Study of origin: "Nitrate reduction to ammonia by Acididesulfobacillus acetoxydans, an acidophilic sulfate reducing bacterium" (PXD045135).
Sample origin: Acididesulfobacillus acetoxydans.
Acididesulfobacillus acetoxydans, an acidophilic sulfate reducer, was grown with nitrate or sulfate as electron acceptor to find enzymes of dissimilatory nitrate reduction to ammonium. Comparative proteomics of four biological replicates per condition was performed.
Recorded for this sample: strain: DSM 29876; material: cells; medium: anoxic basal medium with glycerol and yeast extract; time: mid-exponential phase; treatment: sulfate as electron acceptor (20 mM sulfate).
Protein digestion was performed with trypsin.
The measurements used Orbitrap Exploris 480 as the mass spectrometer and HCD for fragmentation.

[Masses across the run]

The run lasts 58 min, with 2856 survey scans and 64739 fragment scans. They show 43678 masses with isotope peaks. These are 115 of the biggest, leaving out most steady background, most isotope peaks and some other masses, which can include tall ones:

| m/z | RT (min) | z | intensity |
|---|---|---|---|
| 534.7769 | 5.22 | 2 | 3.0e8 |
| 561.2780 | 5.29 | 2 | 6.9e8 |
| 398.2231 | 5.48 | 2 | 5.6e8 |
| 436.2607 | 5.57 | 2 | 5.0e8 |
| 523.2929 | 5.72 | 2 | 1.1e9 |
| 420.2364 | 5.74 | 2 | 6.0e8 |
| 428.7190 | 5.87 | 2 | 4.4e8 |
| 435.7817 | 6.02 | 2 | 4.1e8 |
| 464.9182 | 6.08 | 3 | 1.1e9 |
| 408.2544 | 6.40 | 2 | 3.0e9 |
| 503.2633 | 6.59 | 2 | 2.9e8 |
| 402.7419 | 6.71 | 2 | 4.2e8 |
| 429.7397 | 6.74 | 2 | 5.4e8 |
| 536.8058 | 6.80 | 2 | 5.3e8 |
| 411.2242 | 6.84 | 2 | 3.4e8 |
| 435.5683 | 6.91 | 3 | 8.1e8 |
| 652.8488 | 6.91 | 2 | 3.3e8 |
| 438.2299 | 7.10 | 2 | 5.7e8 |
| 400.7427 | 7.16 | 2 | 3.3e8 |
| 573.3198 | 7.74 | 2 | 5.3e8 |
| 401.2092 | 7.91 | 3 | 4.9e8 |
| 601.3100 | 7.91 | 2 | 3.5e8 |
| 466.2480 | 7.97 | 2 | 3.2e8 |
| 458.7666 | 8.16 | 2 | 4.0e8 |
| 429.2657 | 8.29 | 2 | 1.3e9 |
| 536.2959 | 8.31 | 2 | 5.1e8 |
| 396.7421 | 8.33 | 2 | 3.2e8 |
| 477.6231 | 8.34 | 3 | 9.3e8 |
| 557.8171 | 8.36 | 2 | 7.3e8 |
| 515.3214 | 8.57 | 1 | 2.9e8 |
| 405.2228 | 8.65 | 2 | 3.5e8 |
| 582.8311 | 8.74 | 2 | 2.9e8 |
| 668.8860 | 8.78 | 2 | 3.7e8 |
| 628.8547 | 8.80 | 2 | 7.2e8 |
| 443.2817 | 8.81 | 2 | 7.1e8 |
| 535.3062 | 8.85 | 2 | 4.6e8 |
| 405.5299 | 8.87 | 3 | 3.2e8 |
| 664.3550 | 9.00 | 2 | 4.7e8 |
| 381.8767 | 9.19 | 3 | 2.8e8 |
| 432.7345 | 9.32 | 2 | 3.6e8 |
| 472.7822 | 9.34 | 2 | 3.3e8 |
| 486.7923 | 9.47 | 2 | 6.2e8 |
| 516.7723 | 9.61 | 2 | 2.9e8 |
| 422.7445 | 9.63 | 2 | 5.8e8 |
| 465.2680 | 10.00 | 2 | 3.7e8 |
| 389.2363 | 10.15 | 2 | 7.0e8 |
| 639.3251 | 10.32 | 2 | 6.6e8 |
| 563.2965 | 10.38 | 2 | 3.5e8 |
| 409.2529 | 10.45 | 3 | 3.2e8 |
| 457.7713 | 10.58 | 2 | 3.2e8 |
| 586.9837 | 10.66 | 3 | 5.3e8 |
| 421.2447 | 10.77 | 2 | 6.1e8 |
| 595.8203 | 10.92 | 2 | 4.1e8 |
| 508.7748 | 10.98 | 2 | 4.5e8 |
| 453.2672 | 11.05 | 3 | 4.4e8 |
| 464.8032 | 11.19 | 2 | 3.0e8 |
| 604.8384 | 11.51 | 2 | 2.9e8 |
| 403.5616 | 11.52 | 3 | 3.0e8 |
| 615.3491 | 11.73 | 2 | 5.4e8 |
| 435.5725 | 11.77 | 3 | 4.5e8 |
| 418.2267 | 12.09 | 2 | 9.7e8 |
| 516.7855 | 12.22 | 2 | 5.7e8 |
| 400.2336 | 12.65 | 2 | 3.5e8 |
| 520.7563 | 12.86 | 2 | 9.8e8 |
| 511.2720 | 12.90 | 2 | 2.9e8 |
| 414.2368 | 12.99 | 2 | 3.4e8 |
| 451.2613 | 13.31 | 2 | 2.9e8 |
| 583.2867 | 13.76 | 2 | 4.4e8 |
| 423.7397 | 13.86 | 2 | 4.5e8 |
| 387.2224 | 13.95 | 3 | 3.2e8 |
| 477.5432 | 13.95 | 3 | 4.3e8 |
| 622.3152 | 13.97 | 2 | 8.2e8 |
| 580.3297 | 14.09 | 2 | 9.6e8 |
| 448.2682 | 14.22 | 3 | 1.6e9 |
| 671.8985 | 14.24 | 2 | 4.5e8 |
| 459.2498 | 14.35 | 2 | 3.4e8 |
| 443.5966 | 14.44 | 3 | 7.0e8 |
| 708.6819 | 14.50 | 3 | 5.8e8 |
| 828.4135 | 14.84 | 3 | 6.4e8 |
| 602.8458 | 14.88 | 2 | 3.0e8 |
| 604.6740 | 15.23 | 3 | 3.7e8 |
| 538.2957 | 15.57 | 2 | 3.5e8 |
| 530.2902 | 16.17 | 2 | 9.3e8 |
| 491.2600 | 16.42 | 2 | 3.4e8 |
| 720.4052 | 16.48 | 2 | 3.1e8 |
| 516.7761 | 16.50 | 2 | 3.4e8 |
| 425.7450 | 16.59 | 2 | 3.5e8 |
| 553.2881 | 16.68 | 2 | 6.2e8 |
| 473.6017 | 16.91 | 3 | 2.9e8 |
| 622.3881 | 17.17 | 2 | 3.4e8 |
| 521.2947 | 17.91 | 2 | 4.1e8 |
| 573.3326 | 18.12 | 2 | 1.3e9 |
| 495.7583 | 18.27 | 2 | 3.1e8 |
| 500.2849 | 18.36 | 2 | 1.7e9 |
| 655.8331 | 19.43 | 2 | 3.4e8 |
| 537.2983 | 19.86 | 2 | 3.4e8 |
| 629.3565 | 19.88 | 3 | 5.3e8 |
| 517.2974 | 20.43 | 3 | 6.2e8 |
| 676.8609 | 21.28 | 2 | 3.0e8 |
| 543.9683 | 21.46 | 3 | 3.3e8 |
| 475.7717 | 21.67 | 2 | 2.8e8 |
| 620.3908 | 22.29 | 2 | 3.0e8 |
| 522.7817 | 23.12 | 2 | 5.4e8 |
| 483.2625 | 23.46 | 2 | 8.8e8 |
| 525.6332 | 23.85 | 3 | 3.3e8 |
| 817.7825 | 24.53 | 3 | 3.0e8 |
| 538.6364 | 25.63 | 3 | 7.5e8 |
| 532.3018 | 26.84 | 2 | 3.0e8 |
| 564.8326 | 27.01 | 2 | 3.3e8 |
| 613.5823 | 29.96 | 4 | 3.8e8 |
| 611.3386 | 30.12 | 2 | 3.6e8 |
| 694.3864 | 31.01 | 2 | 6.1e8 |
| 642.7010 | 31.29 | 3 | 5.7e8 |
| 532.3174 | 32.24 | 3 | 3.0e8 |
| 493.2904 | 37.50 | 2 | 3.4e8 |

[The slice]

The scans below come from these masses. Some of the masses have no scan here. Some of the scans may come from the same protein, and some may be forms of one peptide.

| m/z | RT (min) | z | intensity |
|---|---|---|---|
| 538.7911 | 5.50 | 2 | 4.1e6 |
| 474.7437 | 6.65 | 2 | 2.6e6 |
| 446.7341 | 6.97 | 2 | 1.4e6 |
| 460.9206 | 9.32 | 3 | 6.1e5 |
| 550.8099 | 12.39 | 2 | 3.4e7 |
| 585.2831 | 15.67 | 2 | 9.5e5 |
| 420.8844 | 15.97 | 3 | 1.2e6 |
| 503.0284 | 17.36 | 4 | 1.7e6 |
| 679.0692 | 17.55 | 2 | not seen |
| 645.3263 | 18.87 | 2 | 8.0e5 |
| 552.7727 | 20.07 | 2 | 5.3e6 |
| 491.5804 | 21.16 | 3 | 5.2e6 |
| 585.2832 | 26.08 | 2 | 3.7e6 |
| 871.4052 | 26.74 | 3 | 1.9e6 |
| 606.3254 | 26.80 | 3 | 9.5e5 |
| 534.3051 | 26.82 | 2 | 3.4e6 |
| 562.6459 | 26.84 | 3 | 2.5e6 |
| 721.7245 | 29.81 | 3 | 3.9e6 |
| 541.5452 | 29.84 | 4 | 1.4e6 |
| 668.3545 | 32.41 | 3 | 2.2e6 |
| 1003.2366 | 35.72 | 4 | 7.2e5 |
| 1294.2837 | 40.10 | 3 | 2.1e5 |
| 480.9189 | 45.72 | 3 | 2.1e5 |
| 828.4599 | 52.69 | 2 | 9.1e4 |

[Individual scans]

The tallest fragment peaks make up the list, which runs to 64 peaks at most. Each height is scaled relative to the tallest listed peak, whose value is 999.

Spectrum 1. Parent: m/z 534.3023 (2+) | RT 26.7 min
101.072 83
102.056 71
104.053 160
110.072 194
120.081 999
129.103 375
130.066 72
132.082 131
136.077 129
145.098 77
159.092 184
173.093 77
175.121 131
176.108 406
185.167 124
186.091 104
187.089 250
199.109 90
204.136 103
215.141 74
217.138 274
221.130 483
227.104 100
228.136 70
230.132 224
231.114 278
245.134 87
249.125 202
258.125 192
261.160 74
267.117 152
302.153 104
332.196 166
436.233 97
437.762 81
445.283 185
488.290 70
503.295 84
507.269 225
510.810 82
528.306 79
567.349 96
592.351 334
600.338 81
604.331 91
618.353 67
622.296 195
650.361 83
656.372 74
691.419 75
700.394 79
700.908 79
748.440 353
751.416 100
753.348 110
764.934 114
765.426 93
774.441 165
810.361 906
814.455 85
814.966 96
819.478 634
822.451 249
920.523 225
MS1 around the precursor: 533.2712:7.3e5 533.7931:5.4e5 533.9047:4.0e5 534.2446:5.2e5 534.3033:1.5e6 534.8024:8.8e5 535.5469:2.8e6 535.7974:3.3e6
Best hit: FTAGVFLQGK
ID confidence: 0.99
Protein: Ribonuclease 3 (rnc, A0A8S0VY80)
Assignments:
m/z 120.081: imm(F)
m/z 819.478: y8
m/z 221.130: a2
m/z 129.103: y1-H2O
m/z 748.440: y7
m/z 592.351: y5
m/z 231.114: b2-H2O
m/z 920.523: y9
m/z 249.125: b2
m/z 445.283: y4
m/z 332.196: y3
m/z 302.153: b3-H2O
m/z 204.136: y2
m/z 101.072: imm(Q)
m/z 691.419: y6
m/z 228.136: internal-AGV
m/z 488.290: internal-VFLQ

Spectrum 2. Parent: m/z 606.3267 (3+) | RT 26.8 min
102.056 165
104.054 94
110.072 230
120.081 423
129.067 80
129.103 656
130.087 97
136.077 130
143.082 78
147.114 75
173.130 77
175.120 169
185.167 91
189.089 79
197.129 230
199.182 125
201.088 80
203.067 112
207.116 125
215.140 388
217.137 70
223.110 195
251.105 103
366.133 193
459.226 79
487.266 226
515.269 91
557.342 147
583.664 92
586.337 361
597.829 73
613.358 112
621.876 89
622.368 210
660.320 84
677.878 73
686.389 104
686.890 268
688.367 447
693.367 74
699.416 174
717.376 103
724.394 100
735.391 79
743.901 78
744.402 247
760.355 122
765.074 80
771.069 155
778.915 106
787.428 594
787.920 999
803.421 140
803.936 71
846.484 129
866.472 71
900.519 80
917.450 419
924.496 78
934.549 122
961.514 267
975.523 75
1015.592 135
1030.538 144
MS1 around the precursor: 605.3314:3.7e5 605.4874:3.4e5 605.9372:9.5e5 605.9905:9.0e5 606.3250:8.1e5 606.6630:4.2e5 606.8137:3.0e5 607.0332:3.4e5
Best hit: TRPQSFAEIVGQAEGVK
ID confidence: 0.90
Protein: endopeptidase La (DEACI_0075, A0A8S0VVG9)
Assignments:
m/z 129.103: y1-H2O
m/z 787.428: y8
m/z 688.367: y7
m/z 120.081: imm(F)
m/z 917.450: b8
m/z 102.056: imm(E)
m/z 1030.538: b9
m/z 717.376: b6
m/z 130.087: y1-NH3
m/z 900.519: y9
m/z 459.226: b8++
m/z 147.114: y1
m/z 693.367: b13++

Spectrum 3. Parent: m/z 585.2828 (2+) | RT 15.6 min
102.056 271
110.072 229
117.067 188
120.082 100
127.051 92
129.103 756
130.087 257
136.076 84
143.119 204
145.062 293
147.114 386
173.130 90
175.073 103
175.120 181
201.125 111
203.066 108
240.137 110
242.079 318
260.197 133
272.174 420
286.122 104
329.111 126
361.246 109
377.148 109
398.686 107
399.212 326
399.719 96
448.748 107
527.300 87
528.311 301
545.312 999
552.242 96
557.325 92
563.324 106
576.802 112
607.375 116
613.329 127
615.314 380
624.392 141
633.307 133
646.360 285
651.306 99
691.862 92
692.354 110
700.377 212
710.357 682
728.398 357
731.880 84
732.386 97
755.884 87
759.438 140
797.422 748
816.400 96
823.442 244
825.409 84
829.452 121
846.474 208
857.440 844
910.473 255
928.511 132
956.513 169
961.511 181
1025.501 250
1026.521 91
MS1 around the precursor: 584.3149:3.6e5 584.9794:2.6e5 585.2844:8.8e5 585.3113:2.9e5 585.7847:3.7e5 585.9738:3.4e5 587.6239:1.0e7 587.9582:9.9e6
Best hit: GSDSIM[Oxidation]W[Oxidation]TLK
ID confidence: 0.90
Protein: Adenylyl-sulfate reductase (DEACI_0464, A0A8S0Y1R2)
Assignments:
m/z 545.312: y4-H2O
m/z 129.103: y1-H2O
m/z 710.357: y5
m/z 147.114: y1
m/z 242.079: b3-H2O
m/z 145.062: b2
m/z 646.360: y5-CH4SO
m/z 130.087: y1-NH3
m/z 910.473: y7
m/z 1025.501: y8
m/z 823.442: y6
m/z 846.474: y7-CH4SO
m/z 117.067: a2
m/z 759.438: y6-CH4SO
m/z 260.197: y2
m/z 329.111: b4-H2O
m/z 692.354: y5-H2O
m/z 361.246: y3
m/z 563.324: y4
m/z 127.051: b2-H2O

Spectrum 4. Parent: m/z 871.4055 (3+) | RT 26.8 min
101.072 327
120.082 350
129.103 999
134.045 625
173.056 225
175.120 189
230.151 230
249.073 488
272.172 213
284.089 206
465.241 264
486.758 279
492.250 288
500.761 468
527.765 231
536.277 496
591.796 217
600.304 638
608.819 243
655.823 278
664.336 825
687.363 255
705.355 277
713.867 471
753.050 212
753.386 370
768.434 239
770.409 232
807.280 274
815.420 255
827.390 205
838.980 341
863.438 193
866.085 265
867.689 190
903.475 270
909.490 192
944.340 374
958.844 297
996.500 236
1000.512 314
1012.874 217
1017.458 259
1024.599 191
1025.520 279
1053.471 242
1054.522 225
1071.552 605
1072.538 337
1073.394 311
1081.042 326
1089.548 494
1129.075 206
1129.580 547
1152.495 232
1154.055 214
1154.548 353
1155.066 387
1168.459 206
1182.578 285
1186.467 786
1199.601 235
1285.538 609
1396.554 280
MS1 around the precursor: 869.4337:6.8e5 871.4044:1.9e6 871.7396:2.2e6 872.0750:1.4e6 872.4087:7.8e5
Best hit: TKKEAEQNAAQQVLEHWGEEGDD
ID confidence: 0.99
Protein: Ribonuclease 3 (rnc, A0A8S0VY80)
Assignments:
m/z 664.336: b12++
m/z 1186.467: y10
m/z 600.304: b11++
m/z 134.045: y1
m/z 1285.538: y11
m/z 1071.552: b10
m/z 536.277: b10++
m/z 1089.548: b19++
m/z 249.073: y2
m/z 713.867: b13++
m/z 500.761: b9++
m/z 944.340: y8
m/z 1154.548: b20++ iso1
m/z 101.072: imm(Q)
m/z 1000.512: b9
m/z 1073.394: y9
m/z 492.250: b9-NH3++
m/z 1182.578: b21++
m/z 1396.554: y12-NH3
m/z 655.823: b12-NH3++
m/z 705.355: b13-NH3++
m/z 807.280: y7
m/z 903.475: b16++
m/z 465.241: b8++
m/z 815.420: b7
m/z 687.363: b6
m/z 996.500: b17++
m/z 1199.601: b11
m/z 770.409: b14++
m/z 527.765: b10-NH3++
m/z 230.151: b2
m/z 1054.522: b10-NH3
m/z 173.056: internal-GD
m/z 591.796: b11-NH3++
m/z 1154.055: b20++
m/z 1168.459: y10-H2O

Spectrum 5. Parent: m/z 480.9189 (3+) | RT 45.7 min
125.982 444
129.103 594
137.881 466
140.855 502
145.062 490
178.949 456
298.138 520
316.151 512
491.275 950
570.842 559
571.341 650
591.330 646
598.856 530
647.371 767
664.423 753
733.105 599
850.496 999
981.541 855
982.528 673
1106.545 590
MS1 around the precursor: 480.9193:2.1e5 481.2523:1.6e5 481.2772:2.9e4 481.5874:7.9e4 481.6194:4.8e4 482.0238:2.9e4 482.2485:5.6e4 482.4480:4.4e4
Best hit: GSDSIMWTLKFR
ID confidence: 0.90
Protein: Adenylyl-sulfate reductase (DEACI_0464, A0A8S0Y1R2)
Assignments:
m/z 850.496: y6
m/z 491.275: y7++
m/z 981.541: y7
m/z 664.423: y5
m/z 591.330: y9++
m/z 316.151: internal-DSI
m/z 145.062: b2

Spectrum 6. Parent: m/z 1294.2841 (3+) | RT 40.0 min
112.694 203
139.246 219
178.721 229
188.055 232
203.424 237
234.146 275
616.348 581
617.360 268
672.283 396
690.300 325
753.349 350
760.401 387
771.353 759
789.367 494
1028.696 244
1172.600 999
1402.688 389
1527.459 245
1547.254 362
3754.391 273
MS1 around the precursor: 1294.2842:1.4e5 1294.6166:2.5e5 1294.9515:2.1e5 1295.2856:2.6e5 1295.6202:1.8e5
Best hit: TTEEGTAVPDGGYAQGGDINGVELFTEPDSLGSPVWSK
ID confidence: 0.60
Other candidates: another sequence or form (prob. 0.40)
Protein: Adenylyl-sulfate reductase (DEACI_0464, A0A8S0Y1R2), if the peptide is right
Assignments:
m/z 1172.600: y11
m/z 771.353: b8-H2O
m/z 616.348: y5
m/z 789.367: b8
m/z 672.283: b7-H2O
m/z 1402.688: y13
m/z 760.401: y7
m/z 690.300: b7
m/z 234.146: y2

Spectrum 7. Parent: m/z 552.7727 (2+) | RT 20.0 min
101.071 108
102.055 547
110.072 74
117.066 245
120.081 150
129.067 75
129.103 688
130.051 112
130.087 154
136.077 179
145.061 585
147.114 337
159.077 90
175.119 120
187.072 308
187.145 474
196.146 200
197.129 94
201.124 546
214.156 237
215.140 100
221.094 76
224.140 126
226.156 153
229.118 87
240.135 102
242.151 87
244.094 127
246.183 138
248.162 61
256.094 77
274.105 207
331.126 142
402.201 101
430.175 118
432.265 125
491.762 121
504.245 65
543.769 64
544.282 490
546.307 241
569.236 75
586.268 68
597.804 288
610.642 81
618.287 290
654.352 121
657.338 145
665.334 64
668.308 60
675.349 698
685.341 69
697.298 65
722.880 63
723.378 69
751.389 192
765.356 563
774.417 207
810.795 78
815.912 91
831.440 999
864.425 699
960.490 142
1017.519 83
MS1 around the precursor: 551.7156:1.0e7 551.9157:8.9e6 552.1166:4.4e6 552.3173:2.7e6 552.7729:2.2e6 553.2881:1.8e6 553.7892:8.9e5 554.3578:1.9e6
Best hit: SGEGVENWVK
ID confidence: 0.99
Protein: Hydrogenase accessory protein HypB (DEACI_1592, A0A8S0XXC8)
Assignments:
m/z 831.440: y7
m/z 675.349: y5
m/z 129.103: y1-H2O
m/z 145.061: b2
m/z 102.055: imm(E)
m/z 147.114: y1
m/z 117.066: a2
m/z 546.307: y4
m/z 274.105: b3
m/z 774.417: y6
m/z 130.087: y1-NH3
m/z 657.338: y5-H2O
m/z 331.126: b4
m/z 960.490: y8
m/z 246.183: y2
m/z 244.094: internal-GEG
m/z 432.265: y3
m/z 430.175: internal-ENW
m/z 256.094: b3-H2O
m/z 543.769: precursor-H2O++
Apparently also in the isolation window: QIVFNEEAR, charge 2, m/z 553.29; its peaks: y1 175.119, b2 242.151, y4 504.245, y5 618.287, y6 765.356, y7 864.425

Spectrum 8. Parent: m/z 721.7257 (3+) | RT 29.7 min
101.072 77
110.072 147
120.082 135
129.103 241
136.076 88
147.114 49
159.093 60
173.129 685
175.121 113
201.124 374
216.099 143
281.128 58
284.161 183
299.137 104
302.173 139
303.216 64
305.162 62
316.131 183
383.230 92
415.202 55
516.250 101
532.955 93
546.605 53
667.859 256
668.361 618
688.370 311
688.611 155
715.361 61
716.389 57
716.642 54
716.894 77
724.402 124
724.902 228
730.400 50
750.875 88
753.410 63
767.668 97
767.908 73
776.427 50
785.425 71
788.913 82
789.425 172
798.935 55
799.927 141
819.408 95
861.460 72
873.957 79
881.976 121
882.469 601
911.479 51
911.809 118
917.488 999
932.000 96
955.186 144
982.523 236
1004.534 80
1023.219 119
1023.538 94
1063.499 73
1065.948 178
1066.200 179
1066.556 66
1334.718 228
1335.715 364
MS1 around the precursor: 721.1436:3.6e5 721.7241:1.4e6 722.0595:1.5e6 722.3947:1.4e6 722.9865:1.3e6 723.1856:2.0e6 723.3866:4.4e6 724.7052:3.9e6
Best hit: TVTVWEIPEEVKQKYASR
ID confidence: 0.90
Protein: 4Fe-4S ferredoxin, iron-sulfur binding domain protein (DEACI_1576, A0A8S0VWI9)
Assignments:
m/z 173.129: a2
m/z 201.124: b2
m/z 1335.715: y11 iso1
m/z 667.859: y11++
m/z 1334.718: y11
m/z 284.161: b3-H2O
m/z 302.173: b3
m/z 724.402: y12++
m/z 881.976: y14++
m/z 175.121: y1
m/z 516.250: internal-TVWE
m/z 383.230: b4-H2O
m/z 136.076: imm(Y)
m/z 788.913: y13++
m/z 101.072: imm(Q)
m/z 159.093: imm(W)
m/z 415.202: internal-VWE

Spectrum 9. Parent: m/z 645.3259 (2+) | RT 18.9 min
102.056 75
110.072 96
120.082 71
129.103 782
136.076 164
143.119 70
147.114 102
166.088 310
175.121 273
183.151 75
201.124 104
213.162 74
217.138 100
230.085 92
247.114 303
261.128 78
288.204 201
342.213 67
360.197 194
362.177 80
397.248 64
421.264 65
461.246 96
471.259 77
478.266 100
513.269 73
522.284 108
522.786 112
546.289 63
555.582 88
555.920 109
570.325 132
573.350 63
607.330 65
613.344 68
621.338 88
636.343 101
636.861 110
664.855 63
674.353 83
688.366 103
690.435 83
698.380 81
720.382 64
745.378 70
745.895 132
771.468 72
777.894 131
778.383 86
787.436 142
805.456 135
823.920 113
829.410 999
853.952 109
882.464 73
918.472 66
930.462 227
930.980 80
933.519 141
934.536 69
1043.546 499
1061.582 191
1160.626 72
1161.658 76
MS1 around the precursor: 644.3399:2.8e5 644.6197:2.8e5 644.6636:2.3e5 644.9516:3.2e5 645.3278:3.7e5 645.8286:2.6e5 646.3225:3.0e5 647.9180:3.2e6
Best hit: VM[Oxidation]LTPGEIEER
ID confidence: 0.99
Protein: protein-tyrosine-phosphatase (DEACI_2071, A0A8S0Y0I0)
Assignments:
m/z 829.410: y7
m/z 1043.546: y9
m/z 247.114: b2
m/z 175.121: y1
m/z 930.462: y8
m/z 360.197: b3
m/z 461.246: b4
m/z 362.177: internal-M[Oxidation]LT
m/z 102.056: imm(E)
m/z 513.269: y9-H2O++
m/z 397.248: b4-CH4SO
m/z 546.289: y4

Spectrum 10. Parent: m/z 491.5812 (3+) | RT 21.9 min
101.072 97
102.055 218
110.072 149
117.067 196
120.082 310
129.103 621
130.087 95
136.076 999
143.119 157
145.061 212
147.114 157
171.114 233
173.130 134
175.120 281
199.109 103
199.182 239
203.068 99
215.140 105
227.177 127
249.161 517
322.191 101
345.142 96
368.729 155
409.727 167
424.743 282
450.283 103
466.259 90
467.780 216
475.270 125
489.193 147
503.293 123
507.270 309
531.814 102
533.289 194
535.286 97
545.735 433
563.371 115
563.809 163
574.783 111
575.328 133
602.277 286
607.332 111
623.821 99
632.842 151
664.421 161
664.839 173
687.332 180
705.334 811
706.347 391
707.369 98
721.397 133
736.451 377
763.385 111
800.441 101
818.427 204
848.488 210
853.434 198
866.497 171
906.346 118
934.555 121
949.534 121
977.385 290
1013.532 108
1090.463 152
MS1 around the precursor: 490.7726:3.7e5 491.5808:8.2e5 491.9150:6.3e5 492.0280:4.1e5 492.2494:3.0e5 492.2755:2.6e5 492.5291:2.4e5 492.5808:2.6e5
Compared with scan 5, the neutral mass is about 31.99 Da heavier. The peaks in common include that scan's b2 and y5. Shifted by that mass, divided by the ion's charge: scan 5's y7 to 1013.532, y7++ to 507.270, y9++ to 607.332.
Best hit: GSDSIM[Oxidation]W[Oxidation]TLKFR
ID confidence: 0.90
Protein: Adenylyl-sulfate reductase (DEACI_0464, A0A8S0Y1R2)
Assignments:
m/z 120.082: imm(F)
m/z 507.270: y7++
m/z 424.743: y6-H2O++
m/z 175.120: y1
m/z 145.061: b2
m/z 848.488: y6-H2O
m/z 117.067: a2
m/z 664.839: y10++
m/z 866.497: y6
m/z 563.809: y8++
m/z 664.421: y5
m/z 632.842: y10-CH4SO++
m/z 575.328: y9-CH4SO++
m/z 475.270: y7-CH4SO++
m/z 949.534: y7-CH4SO
m/z 563.371: y4
m/z 607.332: y9++
m/z 1013.532: y7
m/z 450.283: y3
m/z 531.814: y8-CH4SO++
m/z 322.191: y2

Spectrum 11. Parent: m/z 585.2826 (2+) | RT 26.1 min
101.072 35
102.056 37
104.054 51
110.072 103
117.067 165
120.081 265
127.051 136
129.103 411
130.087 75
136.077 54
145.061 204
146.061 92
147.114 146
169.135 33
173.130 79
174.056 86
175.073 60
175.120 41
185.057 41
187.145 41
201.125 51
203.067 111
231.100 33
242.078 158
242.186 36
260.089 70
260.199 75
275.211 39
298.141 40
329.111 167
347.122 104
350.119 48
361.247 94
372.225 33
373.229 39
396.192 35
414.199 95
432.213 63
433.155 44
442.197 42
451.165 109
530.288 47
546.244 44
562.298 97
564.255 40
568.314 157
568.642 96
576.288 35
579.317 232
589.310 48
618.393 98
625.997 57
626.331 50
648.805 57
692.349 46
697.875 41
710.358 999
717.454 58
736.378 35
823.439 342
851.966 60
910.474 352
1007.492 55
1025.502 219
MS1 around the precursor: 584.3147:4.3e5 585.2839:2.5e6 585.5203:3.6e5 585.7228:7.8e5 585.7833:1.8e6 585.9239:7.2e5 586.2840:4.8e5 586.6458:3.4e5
The same precursor as scan 3, but 10 min later. A modification may sit on another residue here, which would move the fragments between the two sites. Recurring here: scan 3's b2, y1, y2, y3, y5, y6, y7 and y8.
Best hit: GSDSIMW[Dioxidation]TLK
ID confidence: 0.90
Protein: Adenylyl-sulfate reductase (DEACI_0464, A0A8S0Y1R2)
Assignments:
m/z 710.358: y5
m/z 129.103: y1-H2O
m/z 910.474: y7
m/z 823.439: y6
m/z 579.317: y4
m/z 1025.502: y8
m/z 145.061: b2
m/z 329.111: b4-H2O
m/z 117.067: a2
m/z 242.078: b3-H2O
m/z 147.114: y1
m/z 127.051: b2-H2O
m/z 203.067: internal-SD
m/z 451.165: internal-MW[Dioxidation]T
m/z 347.122: b4
m/z 361.247: y3
m/z 173.130: internal-SI-CO
m/z 260.199: y2
m/z 130.087: y1-NH3
m/z 260.089: b3
m/z 175.073: internal-SD-CO
m/z 1007.492: y8-H2O
m/z 201.125: internal-SI
m/z 104.054: imm(M)
m/z 350.119: internal-MW[Dioxidation]
m/z 692.349: y5-H2O
m/z 433.155: internal-MW[Dioxidation]T-H2O
m/z 442.197: b5-H2O
m/z 185.057: internal-SD-H2O
m/z 564.255: internal-IMW[Dioxidation]T
m/z 242.186: y2-H2O

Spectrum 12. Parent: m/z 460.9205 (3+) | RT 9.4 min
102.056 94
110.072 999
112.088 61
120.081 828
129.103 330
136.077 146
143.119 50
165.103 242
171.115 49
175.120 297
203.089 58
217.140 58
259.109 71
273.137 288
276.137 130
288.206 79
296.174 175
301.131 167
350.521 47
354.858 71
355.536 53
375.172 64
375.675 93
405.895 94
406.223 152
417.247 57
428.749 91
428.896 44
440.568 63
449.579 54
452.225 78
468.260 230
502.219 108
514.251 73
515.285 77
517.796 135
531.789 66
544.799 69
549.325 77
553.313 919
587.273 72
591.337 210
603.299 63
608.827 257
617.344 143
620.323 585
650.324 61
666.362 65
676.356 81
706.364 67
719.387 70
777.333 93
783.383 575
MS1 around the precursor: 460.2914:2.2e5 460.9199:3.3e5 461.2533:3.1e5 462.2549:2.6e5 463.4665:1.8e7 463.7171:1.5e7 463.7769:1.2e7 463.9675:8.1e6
Best hit: FQAVTKDYPRR
ID confidence: 0.99
Protein: protein-tyrosine-phosphatase (DEACI_2071, A0A8S0Y0I0)
Assignments:
m/z 553.313: y9++
m/z 120.081: imm(F)
m/z 175.120: y1
m/z 608.827: y10-NH3++
m/z 468.260: y7++
m/z 591.337: y4
m/z 296.174: y4++
m/z 136.077: imm(Y)
m/z 617.344: y10++
m/z 517.796: y8++
m/z 276.137: b2
m/z 259.109: b2-NH3
m/z 544.799: y9-NH3++
m/z 706.364: y5
m/z 112.088: imm(R-NH3)
m/z 143.119: internal-AV-CO
m/z 171.115: internal-AV

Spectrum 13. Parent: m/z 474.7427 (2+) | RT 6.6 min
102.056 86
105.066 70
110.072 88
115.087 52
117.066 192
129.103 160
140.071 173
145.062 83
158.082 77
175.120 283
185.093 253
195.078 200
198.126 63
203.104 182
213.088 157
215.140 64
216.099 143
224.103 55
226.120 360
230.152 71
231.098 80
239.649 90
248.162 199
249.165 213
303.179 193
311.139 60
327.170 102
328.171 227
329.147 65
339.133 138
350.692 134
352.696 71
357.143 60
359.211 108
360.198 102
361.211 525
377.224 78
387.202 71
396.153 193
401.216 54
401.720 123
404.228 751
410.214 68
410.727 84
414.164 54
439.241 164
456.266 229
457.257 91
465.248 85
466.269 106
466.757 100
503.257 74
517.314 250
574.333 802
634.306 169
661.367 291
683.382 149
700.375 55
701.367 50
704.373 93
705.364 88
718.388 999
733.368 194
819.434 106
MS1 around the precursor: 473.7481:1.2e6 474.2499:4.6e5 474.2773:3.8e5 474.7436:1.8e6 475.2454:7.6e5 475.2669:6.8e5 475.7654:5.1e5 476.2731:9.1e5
Best hit: ETGSGLTQR
ID confidence: 0.99
Protein: Ribonuclease 3 (rnc, A0A8S0VY80)
Assignments:
m/z 718.388: y7
m/z 574.333: y5
m/z 404.228: y3
m/z 661.367: y6
m/z 175.120: y1
m/z 517.314: y4
m/z 303.179: y2
m/z 117.066: internal-GS-CO
m/z 203.104: a2
m/z 213.088: b2-H2O
m/z 350.692: y7-H2O++
m/z 819.434: y8
m/z 102.056: a1
m/z 145.062: internal-GS
m/z 231.098: b2
m/z 387.202: y3-NH3
m/z 215.140: internal-LT
m/z 357.143: b4-H2O
m/z 700.375: y7-H2O
m/z 414.164: b5-H2O
m/z 401.216: y8-H2O++
m/z 701.367: y7-NH3

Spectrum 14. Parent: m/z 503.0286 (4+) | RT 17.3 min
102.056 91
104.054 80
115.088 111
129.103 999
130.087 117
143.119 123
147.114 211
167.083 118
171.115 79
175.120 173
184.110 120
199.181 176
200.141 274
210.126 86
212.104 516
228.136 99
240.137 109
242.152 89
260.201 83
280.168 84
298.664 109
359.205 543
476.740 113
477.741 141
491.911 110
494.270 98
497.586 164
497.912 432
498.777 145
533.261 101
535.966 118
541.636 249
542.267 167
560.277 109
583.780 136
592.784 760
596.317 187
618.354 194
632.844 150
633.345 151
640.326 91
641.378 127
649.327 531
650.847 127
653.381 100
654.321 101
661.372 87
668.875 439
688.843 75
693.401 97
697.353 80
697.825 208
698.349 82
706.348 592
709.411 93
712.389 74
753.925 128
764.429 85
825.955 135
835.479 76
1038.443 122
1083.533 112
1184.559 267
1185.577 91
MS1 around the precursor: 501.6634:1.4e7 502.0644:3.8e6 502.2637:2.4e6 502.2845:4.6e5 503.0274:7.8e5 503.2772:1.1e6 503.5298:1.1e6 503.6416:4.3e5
Best hit: KETGSGLTQRLELGT[Dehydrated]PPSR
ID confidence: 0.35
Other candidates: another sequence or form (prob. 0.65)
Protein: Ribonuclease 3 (rnc, A0A8S0VY80), if the peptide is right
Assignments:
m/z 359.205: y3
m/z 668.875: y12++
m/z 618.354: y11++
m/z 596.317: y6
m/z 175.120: y1
m/z 542.267: b6-H2O
m/z 498.777: precursor-NH3++++
m/z 825.955: b16++
m/z 753.925: y14++
m/z 650.847: b12++
m/z 240.137: b2-H2O
m/z 298.664: y6++
m/z 560.277: b6
m/z 709.411: y7
m/z 102.056: imm(E)

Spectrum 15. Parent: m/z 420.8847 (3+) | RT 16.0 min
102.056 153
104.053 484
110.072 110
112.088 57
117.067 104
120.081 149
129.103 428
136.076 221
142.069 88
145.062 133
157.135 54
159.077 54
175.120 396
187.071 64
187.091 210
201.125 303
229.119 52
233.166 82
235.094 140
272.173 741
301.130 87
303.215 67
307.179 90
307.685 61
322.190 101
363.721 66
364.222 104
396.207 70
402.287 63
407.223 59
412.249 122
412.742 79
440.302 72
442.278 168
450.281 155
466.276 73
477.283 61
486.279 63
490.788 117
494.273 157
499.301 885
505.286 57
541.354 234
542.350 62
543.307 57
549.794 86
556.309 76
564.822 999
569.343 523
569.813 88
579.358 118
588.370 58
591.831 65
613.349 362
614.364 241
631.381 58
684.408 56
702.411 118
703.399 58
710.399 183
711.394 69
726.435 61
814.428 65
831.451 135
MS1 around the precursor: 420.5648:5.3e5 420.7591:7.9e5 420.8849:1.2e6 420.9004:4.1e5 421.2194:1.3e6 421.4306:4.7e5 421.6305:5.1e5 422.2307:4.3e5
Relative to scan 7, the neutral mass is about 156.10 Da heavier. The peaks in common include that scan's b2. Shifted by that mass: scan 7's y1 to 303.215 (y2 here), y2 to 402.287 (y3 here), y3 to 588.370 (y4 here), y4 to 702.411 (y5 here), y5 to 831.451 (y6 here).
Best hit: SGEGVENWVKR
ID confidence: 0.90
Protein: Hydrogenase accessory protein HypB (DEACI_1592, A0A8S0XXC8)
Assignments:
m/z 175.120: y1
m/z 494.273: y8++
m/z 102.056: imm(E)
m/z 831.451: y6
m/z 145.062: b2
m/z 702.411: y5
m/z 117.067: a2
m/z 549.794: y9-H2O++
m/z 303.215: y2
m/z 814.428: y6-NH3
m/z 402.287: y3
m/z 407.223: y6-H2O++
m/z 588.370: y4
m/z 112.088: imm(R-NH3)

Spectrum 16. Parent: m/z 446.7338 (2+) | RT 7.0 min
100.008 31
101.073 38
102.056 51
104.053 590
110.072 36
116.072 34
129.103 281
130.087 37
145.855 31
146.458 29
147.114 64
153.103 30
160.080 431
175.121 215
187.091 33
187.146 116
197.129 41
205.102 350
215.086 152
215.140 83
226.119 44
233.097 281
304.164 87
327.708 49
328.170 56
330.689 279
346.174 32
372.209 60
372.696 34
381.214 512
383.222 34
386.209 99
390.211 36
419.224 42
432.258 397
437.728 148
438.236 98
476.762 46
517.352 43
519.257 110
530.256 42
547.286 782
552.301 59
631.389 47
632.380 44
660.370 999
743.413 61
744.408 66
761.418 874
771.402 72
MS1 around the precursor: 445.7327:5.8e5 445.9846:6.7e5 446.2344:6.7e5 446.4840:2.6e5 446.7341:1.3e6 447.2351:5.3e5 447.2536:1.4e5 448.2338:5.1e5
Best hit: MTLDKER
ID confidence: 0.99
Protein: Adenylyl-sulfate reductase (DEACI_0464, A0A8S0Y1R2)
Assignments:
m/z 660.370: y5
m/z 761.418: y6
m/z 547.286: y4
m/z 104.053: imm(M)
m/z 381.214: y6++
m/z 432.258: y3
m/z 205.102: a2
m/z 233.097: b2
m/z 330.689: y5++
m/z 175.121: y1
m/z 215.086: b2-H2O
m/z 437.728: precursor-H2O++
m/z 187.146: internal-TL-CO
m/z 304.164: y2
m/z 215.140: internal-TL
m/z 743.413: y6-H2O
m/z 372.209: y6-H2O++
m/z 328.170: b3-H2O
m/z 102.056: imm(E)
m/z 530.256: y4-NH3
m/z 197.129: internal-TL-H2O
m/z 372.696: y6-NH3++

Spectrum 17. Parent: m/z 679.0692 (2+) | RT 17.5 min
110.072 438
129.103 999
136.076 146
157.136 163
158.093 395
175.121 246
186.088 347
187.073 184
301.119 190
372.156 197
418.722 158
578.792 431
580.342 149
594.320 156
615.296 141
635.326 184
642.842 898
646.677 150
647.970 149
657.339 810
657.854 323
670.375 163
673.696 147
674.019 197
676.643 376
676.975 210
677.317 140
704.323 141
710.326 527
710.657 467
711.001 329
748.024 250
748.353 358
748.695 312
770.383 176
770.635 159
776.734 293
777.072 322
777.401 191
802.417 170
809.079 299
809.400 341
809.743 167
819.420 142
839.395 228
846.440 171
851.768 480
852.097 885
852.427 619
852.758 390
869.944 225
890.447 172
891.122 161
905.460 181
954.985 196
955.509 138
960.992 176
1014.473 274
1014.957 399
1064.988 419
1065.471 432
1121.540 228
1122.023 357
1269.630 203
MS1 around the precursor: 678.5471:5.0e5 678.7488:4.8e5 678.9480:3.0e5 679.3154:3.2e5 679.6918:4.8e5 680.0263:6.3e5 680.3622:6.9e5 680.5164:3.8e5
Best hit: no reliable match

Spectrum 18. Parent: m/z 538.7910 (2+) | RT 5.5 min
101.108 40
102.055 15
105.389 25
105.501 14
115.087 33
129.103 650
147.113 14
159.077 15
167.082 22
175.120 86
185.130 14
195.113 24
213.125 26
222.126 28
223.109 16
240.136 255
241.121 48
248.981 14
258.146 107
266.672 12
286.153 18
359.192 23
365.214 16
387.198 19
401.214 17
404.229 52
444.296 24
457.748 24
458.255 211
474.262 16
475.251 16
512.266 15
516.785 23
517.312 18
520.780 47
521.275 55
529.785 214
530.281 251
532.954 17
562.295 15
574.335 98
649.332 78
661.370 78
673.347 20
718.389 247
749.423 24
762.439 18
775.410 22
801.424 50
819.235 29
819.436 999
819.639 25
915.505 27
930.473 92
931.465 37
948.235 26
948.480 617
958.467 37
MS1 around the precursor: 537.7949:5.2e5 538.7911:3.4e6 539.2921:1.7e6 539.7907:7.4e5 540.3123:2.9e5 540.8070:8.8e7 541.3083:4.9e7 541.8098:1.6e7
Against scan 13, this peptide measures about 128.10 Da heavier. The peaks in common include that scan's y1, y3, y4, y5, y6, y7 and y8. Moved by the same mass: that scan's b2 to 359.192 (b3 here).
Best hit: KETGSGLTQR
ID confidence: 0.99
Protein: Ribonuclease 3 (rnc, A0A8S0VY80)
Assignments:
m/z 819.436: y8
m/z 948.480: y9
m/z 240.136: b2-H2O
m/z 530.281: precursor-NH3++
m/z 718.389: y7
m/z 529.785: precursor-H2O++
m/z 258.146: b2
m/z 574.335: y5
m/z 930.473: y9-H2O
m/z 175.120: y1
m/z 661.370: y6
m/z 404.229: y3
m/z 801.424: y8-H2O
m/z 241.121: b2-NH3
m/z 101.108: a1
m/z 359.192: b3
m/z 387.198: y3-NH3
m/z 517.312: y4
m/z 286.153: y2-NH3
m/z 401.214: y8-H2O++
m/z 102.055: imm(E)
m/z 159.077: internal-TG

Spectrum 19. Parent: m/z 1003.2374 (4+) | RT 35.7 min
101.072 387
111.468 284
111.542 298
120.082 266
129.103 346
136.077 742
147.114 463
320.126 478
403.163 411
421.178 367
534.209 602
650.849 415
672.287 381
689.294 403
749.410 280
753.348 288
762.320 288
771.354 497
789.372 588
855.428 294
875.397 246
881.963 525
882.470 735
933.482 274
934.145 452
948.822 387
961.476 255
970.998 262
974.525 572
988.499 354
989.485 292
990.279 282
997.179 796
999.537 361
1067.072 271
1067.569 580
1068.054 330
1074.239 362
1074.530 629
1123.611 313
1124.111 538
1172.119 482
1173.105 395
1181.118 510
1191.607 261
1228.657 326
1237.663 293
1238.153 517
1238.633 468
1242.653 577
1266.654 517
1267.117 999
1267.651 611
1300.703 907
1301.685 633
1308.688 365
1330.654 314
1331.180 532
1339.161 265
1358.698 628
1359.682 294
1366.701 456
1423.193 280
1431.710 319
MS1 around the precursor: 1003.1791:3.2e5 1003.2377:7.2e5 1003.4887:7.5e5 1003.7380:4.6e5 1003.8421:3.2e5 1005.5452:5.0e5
Best hit: TTEEGTAVPDGGYAQGGDINGVELFTEPDSLGSPVWSKK selected as M+1
ID confidence: 0.45
Other candidates: TTEEGTAVPDGGYAQGGDIN[Deamidated]GVELFTEPDSLGSPVWSKK (prob. 0.05); another sequence or form (prob. 0.50)
Protein: Adenylyl-sulfate reductase (DEACI_0464, A0A8S0Y1R2), if the peptide is right
Assignments (first sequence):
m/z 1300.703: y12
m/z 136.077: imm(Y)
m/z 789.372: b8
m/z 1266.654: y24++
m/z 1238.153: y23++
m/z 771.354: b8-H2O
m/z 147.114: y1
m/z 650.849: y12++
m/z 101.072: imm(Q)
m/z 672.287: b7-H2O
m/z 129.103: y1-H2O
m/z 1330.654: y25++
m/z 120.082: imm(F)

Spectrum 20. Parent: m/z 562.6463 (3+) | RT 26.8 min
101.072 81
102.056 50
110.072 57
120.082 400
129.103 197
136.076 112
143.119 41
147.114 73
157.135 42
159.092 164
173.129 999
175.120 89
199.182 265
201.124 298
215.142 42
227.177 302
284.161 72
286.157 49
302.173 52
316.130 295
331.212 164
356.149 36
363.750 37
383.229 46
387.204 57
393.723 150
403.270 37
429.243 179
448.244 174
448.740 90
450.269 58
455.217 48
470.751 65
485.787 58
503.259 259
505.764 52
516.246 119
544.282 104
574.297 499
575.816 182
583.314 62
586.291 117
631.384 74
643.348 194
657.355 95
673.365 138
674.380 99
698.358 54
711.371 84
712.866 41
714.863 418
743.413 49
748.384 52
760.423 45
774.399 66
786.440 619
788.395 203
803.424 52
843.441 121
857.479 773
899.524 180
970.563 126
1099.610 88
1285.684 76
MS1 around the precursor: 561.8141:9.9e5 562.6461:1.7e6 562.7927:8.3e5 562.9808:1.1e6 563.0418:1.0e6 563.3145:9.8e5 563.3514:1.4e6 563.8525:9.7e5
Against scan 8, the neutral mass is about 477.24 Da lighter. Recurring here: that scan's b2 and b3. Shifted by that mass, divided by the ion's charge: scan 8's y11 to 857.479 (y7 here), y11++ to 429.243 (y7++ here), y12++ to 485.787 (y8++ here), y14++ to 643.348 (y10++ here).
Best hit: TVTVWEIPEEVKQK
ID confidence: 0.99
Protein: 4Fe-4S ferredoxin, iron-sulfur binding domain protein (DEACI_1576, A0A8S0VWI9)
Assignments:
m/z 173.129: a2
m/z 857.479: y7
m/z 201.124: b2
m/z 129.103: y1-H2O
m/z 643.348: y10++
m/z 429.243: y7++
m/z 159.092: imm(W)
m/z 970.563: y8
m/z 516.246: internal-TVWE
m/z 1099.610: y9
m/z 711.371: internal-PEEVKQ
m/z 101.072: imm(Q)
m/z 1285.684: y10
m/z 631.384: y5
m/z 147.114: y1
m/z 284.161: b3-H2O
m/z 583.314: internal-PEEVK
m/z 485.787: y8++
m/z 387.204: internal-TVW
m/z 698.358: b6-H2O
m/z 302.173: b3
m/z 102.056: imm(E)
m/z 743.413: y12++
m/z 455.217: internal-PEEV
m/z 383.229: b4-H2O
m/z 760.423: y6
m/z 403.270: y3
m/z 356.149: internal-PEE
Apparently also in the isolation window: AVDRSKGEPPLYDFVAGDGVR, charge 4, m/z 562.79; its peaks: y1 175.120, y3 331.212, y5 503.259, y6 574.297, y7 673.365, b8 843.441

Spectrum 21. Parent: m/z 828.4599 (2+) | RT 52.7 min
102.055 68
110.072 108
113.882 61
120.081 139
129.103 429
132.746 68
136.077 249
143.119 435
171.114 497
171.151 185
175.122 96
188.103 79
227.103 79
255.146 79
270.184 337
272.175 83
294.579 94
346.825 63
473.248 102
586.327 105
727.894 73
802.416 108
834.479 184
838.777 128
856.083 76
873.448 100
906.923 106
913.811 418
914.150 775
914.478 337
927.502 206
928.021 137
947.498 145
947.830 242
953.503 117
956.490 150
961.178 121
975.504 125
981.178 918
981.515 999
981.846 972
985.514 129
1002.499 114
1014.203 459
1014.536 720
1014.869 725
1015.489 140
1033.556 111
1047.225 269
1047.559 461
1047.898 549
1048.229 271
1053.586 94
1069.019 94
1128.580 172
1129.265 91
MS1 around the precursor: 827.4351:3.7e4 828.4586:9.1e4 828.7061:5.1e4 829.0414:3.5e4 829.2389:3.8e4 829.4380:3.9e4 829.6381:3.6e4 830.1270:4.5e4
Best hit: no peptide assigned

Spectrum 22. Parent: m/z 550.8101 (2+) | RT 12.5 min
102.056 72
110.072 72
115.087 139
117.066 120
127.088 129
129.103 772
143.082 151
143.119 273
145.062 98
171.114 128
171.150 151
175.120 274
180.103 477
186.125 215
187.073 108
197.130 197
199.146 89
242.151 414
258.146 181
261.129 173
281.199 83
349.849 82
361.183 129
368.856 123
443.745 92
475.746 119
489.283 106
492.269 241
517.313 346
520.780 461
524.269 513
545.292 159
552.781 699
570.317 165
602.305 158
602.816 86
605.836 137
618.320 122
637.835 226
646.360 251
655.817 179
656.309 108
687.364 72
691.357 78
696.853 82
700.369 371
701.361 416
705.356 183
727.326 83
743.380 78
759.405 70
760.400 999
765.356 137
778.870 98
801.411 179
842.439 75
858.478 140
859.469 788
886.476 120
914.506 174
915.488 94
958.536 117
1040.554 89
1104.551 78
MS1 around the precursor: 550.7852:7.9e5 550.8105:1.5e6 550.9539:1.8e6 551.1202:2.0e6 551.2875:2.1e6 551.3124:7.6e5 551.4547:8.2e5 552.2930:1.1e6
Best hit: AAVVNEGTLAR
ID confidence: 0.99
Protein: Ribonuclease 3 (rnc, A0A8S0VY80)
Assignments:
m/z 760.400: y7
m/z 859.469: y8
m/z 242.151: b3
m/z 517.313: y5
m/z 175.120: y1
m/z 646.360: y6
m/z 143.082: b2
m/z 115.087: a2
m/z 958.536: y9
m/z 743.380: y7-NH3
m/z 842.439: y8-NH3
m/z 102.056: imm(E)

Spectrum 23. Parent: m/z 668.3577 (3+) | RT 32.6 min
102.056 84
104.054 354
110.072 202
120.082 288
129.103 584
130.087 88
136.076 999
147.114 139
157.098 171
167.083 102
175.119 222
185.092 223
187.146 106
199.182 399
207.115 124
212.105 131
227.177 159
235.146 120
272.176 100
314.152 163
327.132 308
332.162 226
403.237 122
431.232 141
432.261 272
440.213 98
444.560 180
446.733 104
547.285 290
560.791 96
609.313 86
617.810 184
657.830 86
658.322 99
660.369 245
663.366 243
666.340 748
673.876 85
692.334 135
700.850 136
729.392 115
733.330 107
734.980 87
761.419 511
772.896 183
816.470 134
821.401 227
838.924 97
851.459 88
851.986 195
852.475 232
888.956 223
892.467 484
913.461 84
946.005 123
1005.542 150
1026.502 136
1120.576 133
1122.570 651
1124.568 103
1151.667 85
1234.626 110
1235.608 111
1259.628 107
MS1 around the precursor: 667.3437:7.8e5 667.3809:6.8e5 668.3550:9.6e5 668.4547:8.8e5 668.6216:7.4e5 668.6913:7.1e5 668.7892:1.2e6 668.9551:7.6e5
Best hit: LLTMALTHPSYLFENPR
ID confidence: 0.90
Protein: Ribonuclease 3 (rnc, A0A8S0VY80)
Assignments:
m/z 136.076: imm(Y)
m/z 1122.570: y9
m/z 199.182: a2
m/z 104.054: imm(M)
m/z 120.082: imm(F)
m/z 888.956: y15++
m/z 175.119: y1
m/z 110.072: imm(H)
m/z 772.896: y13++
m/z 227.177: b2
m/z 1259.628: y10
m/z 272.176: y2
m/z 102.056: imm(E)

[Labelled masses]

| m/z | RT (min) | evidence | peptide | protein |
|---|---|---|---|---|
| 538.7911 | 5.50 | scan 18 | KETGSGLTQR | rnc |
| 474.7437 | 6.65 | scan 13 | ETGSGLTQR | rnc |
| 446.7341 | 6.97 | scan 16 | MTLDKER | Adenylyl-sulfate reductase (A0A8S0Y1R2) |
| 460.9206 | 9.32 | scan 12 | FQAVTKDYPRR | protein-tyrosine-phosphatase (A0A8S0Y0I0) |
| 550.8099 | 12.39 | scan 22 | AAVVNEGTLAR | rnc |
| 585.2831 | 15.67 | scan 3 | GSDSIM[Oxidation]W[Oxidation]TLK | Adenylyl-sulfate reductase (A0A8S0Y1R2) |
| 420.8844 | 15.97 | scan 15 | SGEGVENWVKR | Hydrogenase accessory protein HypB (A0A8S0XXC8) |
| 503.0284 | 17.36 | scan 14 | KETGSGLTQRLELGT[Dehydrated]PPSR (only a guess) | rnc, if the peptide is right |
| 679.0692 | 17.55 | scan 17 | unknown | - |
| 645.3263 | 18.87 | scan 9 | VM[Oxidation]LTPGEIEER | protein-tyrosine-phosphatase (A0A8S0Y0I0) |
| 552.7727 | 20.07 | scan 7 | SGEGVENWVK | Hydrogenase accessory protein HypB (A0A8S0XXC8) |
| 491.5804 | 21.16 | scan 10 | GSDSIM[Oxidation]W[Oxidation]TLKFR | Adenylyl-sulfate reductase (A0A8S0Y1R2) |
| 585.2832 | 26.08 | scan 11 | GSDSIMW[Dioxidation]TLK | Adenylyl-sulfate reductase (A0A8S0Y1R2) |
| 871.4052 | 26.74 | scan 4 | TKKEAEQNAAQQVLEHWGEEGDD | rnc |
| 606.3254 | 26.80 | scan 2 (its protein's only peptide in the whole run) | TRPQSFAEIVGQAEGVK | endopeptidase La (A0A8S0VVG9) (rests on one peptide) |
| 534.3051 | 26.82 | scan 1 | FTAGVFLQGK | rnc |
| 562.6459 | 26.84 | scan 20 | TVTVWEIPEEVKQK | 4Fe-4S ferredoxin, iron-sulfur binding domain protein (A0A8S0VWI9) |
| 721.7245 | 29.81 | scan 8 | TVTVWEIPEEVKQKYASR | 4Fe-4S ferredoxin, iron-sulfur binding domain protein (A0A8S0VWI9) |
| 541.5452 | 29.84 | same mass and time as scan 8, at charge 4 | TVTVWEIPEEVKQKYASR | 4Fe-4S ferredoxin, iron-sulfur binding domain protein (A0A8S0VWI9) |
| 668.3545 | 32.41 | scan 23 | LLTMALTHPSYLFENPR | rnc |
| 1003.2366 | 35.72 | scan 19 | TTEEGTAVPDGGYAQGGDINGVELFTEPDSLGSPVWSKK selected as M+1 (only a guess) | Adenylyl-sulfate reductase (A0A8S0Y1R2), if the peptide is right |
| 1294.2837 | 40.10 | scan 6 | TTEEGTAVPDGGYAQGGDINGVELFTEPDSLGSPVWSK (uncertain) | Adenylyl-sulfate reductase (A0A8S0Y1R2), if the peptide is right |
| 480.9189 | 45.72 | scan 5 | GSDSIMWTLKFR | Adenylyl-sulfate reductase (A0A8S0Y1R2) |
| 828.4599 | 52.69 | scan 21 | unknown | - |

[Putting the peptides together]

- Scans 1, 4, 13, 18, 22 and 23: 6 peptides of Ribonuclease 3 (rnc, A0A8S0VY80). These scans cover residues 23-32, 42-58, 100-110, 213-222 and 231-253 of its 253 residues. Scan 14 may belong here too.
- Scans 3, 5, 10, 11 and 16: 3 peptides of Adenylyl-sulfate reductase (DEACI_0464, A0A8S0Y1R2). These scans cover residues 30-36 and 82-93 of its 146 residues. Scans 6 and 19 may belong here too.
- Scans 7 and 15: 2 peptides of Hydrogenase accessory protein HypB (DEACI_1592, A0A8S0XXC8). These scans cover residues 200-210 of its 223 residues.
- Scans 8 and 20: 2 peptides of 4Fe-4S ferredoxin, iron-sulfur binding domain protein (DEACI_1576, A0A8S0VWI9). These scans cover residues 164-181 of its 206 residues.
- Scans 9 and 12: 2 peptides of protein-tyrosine-phosphatase (DEACI_2071, A0A8S0Y0I0). These scans cover residues 58-68 and 232-242 of its 278 residues.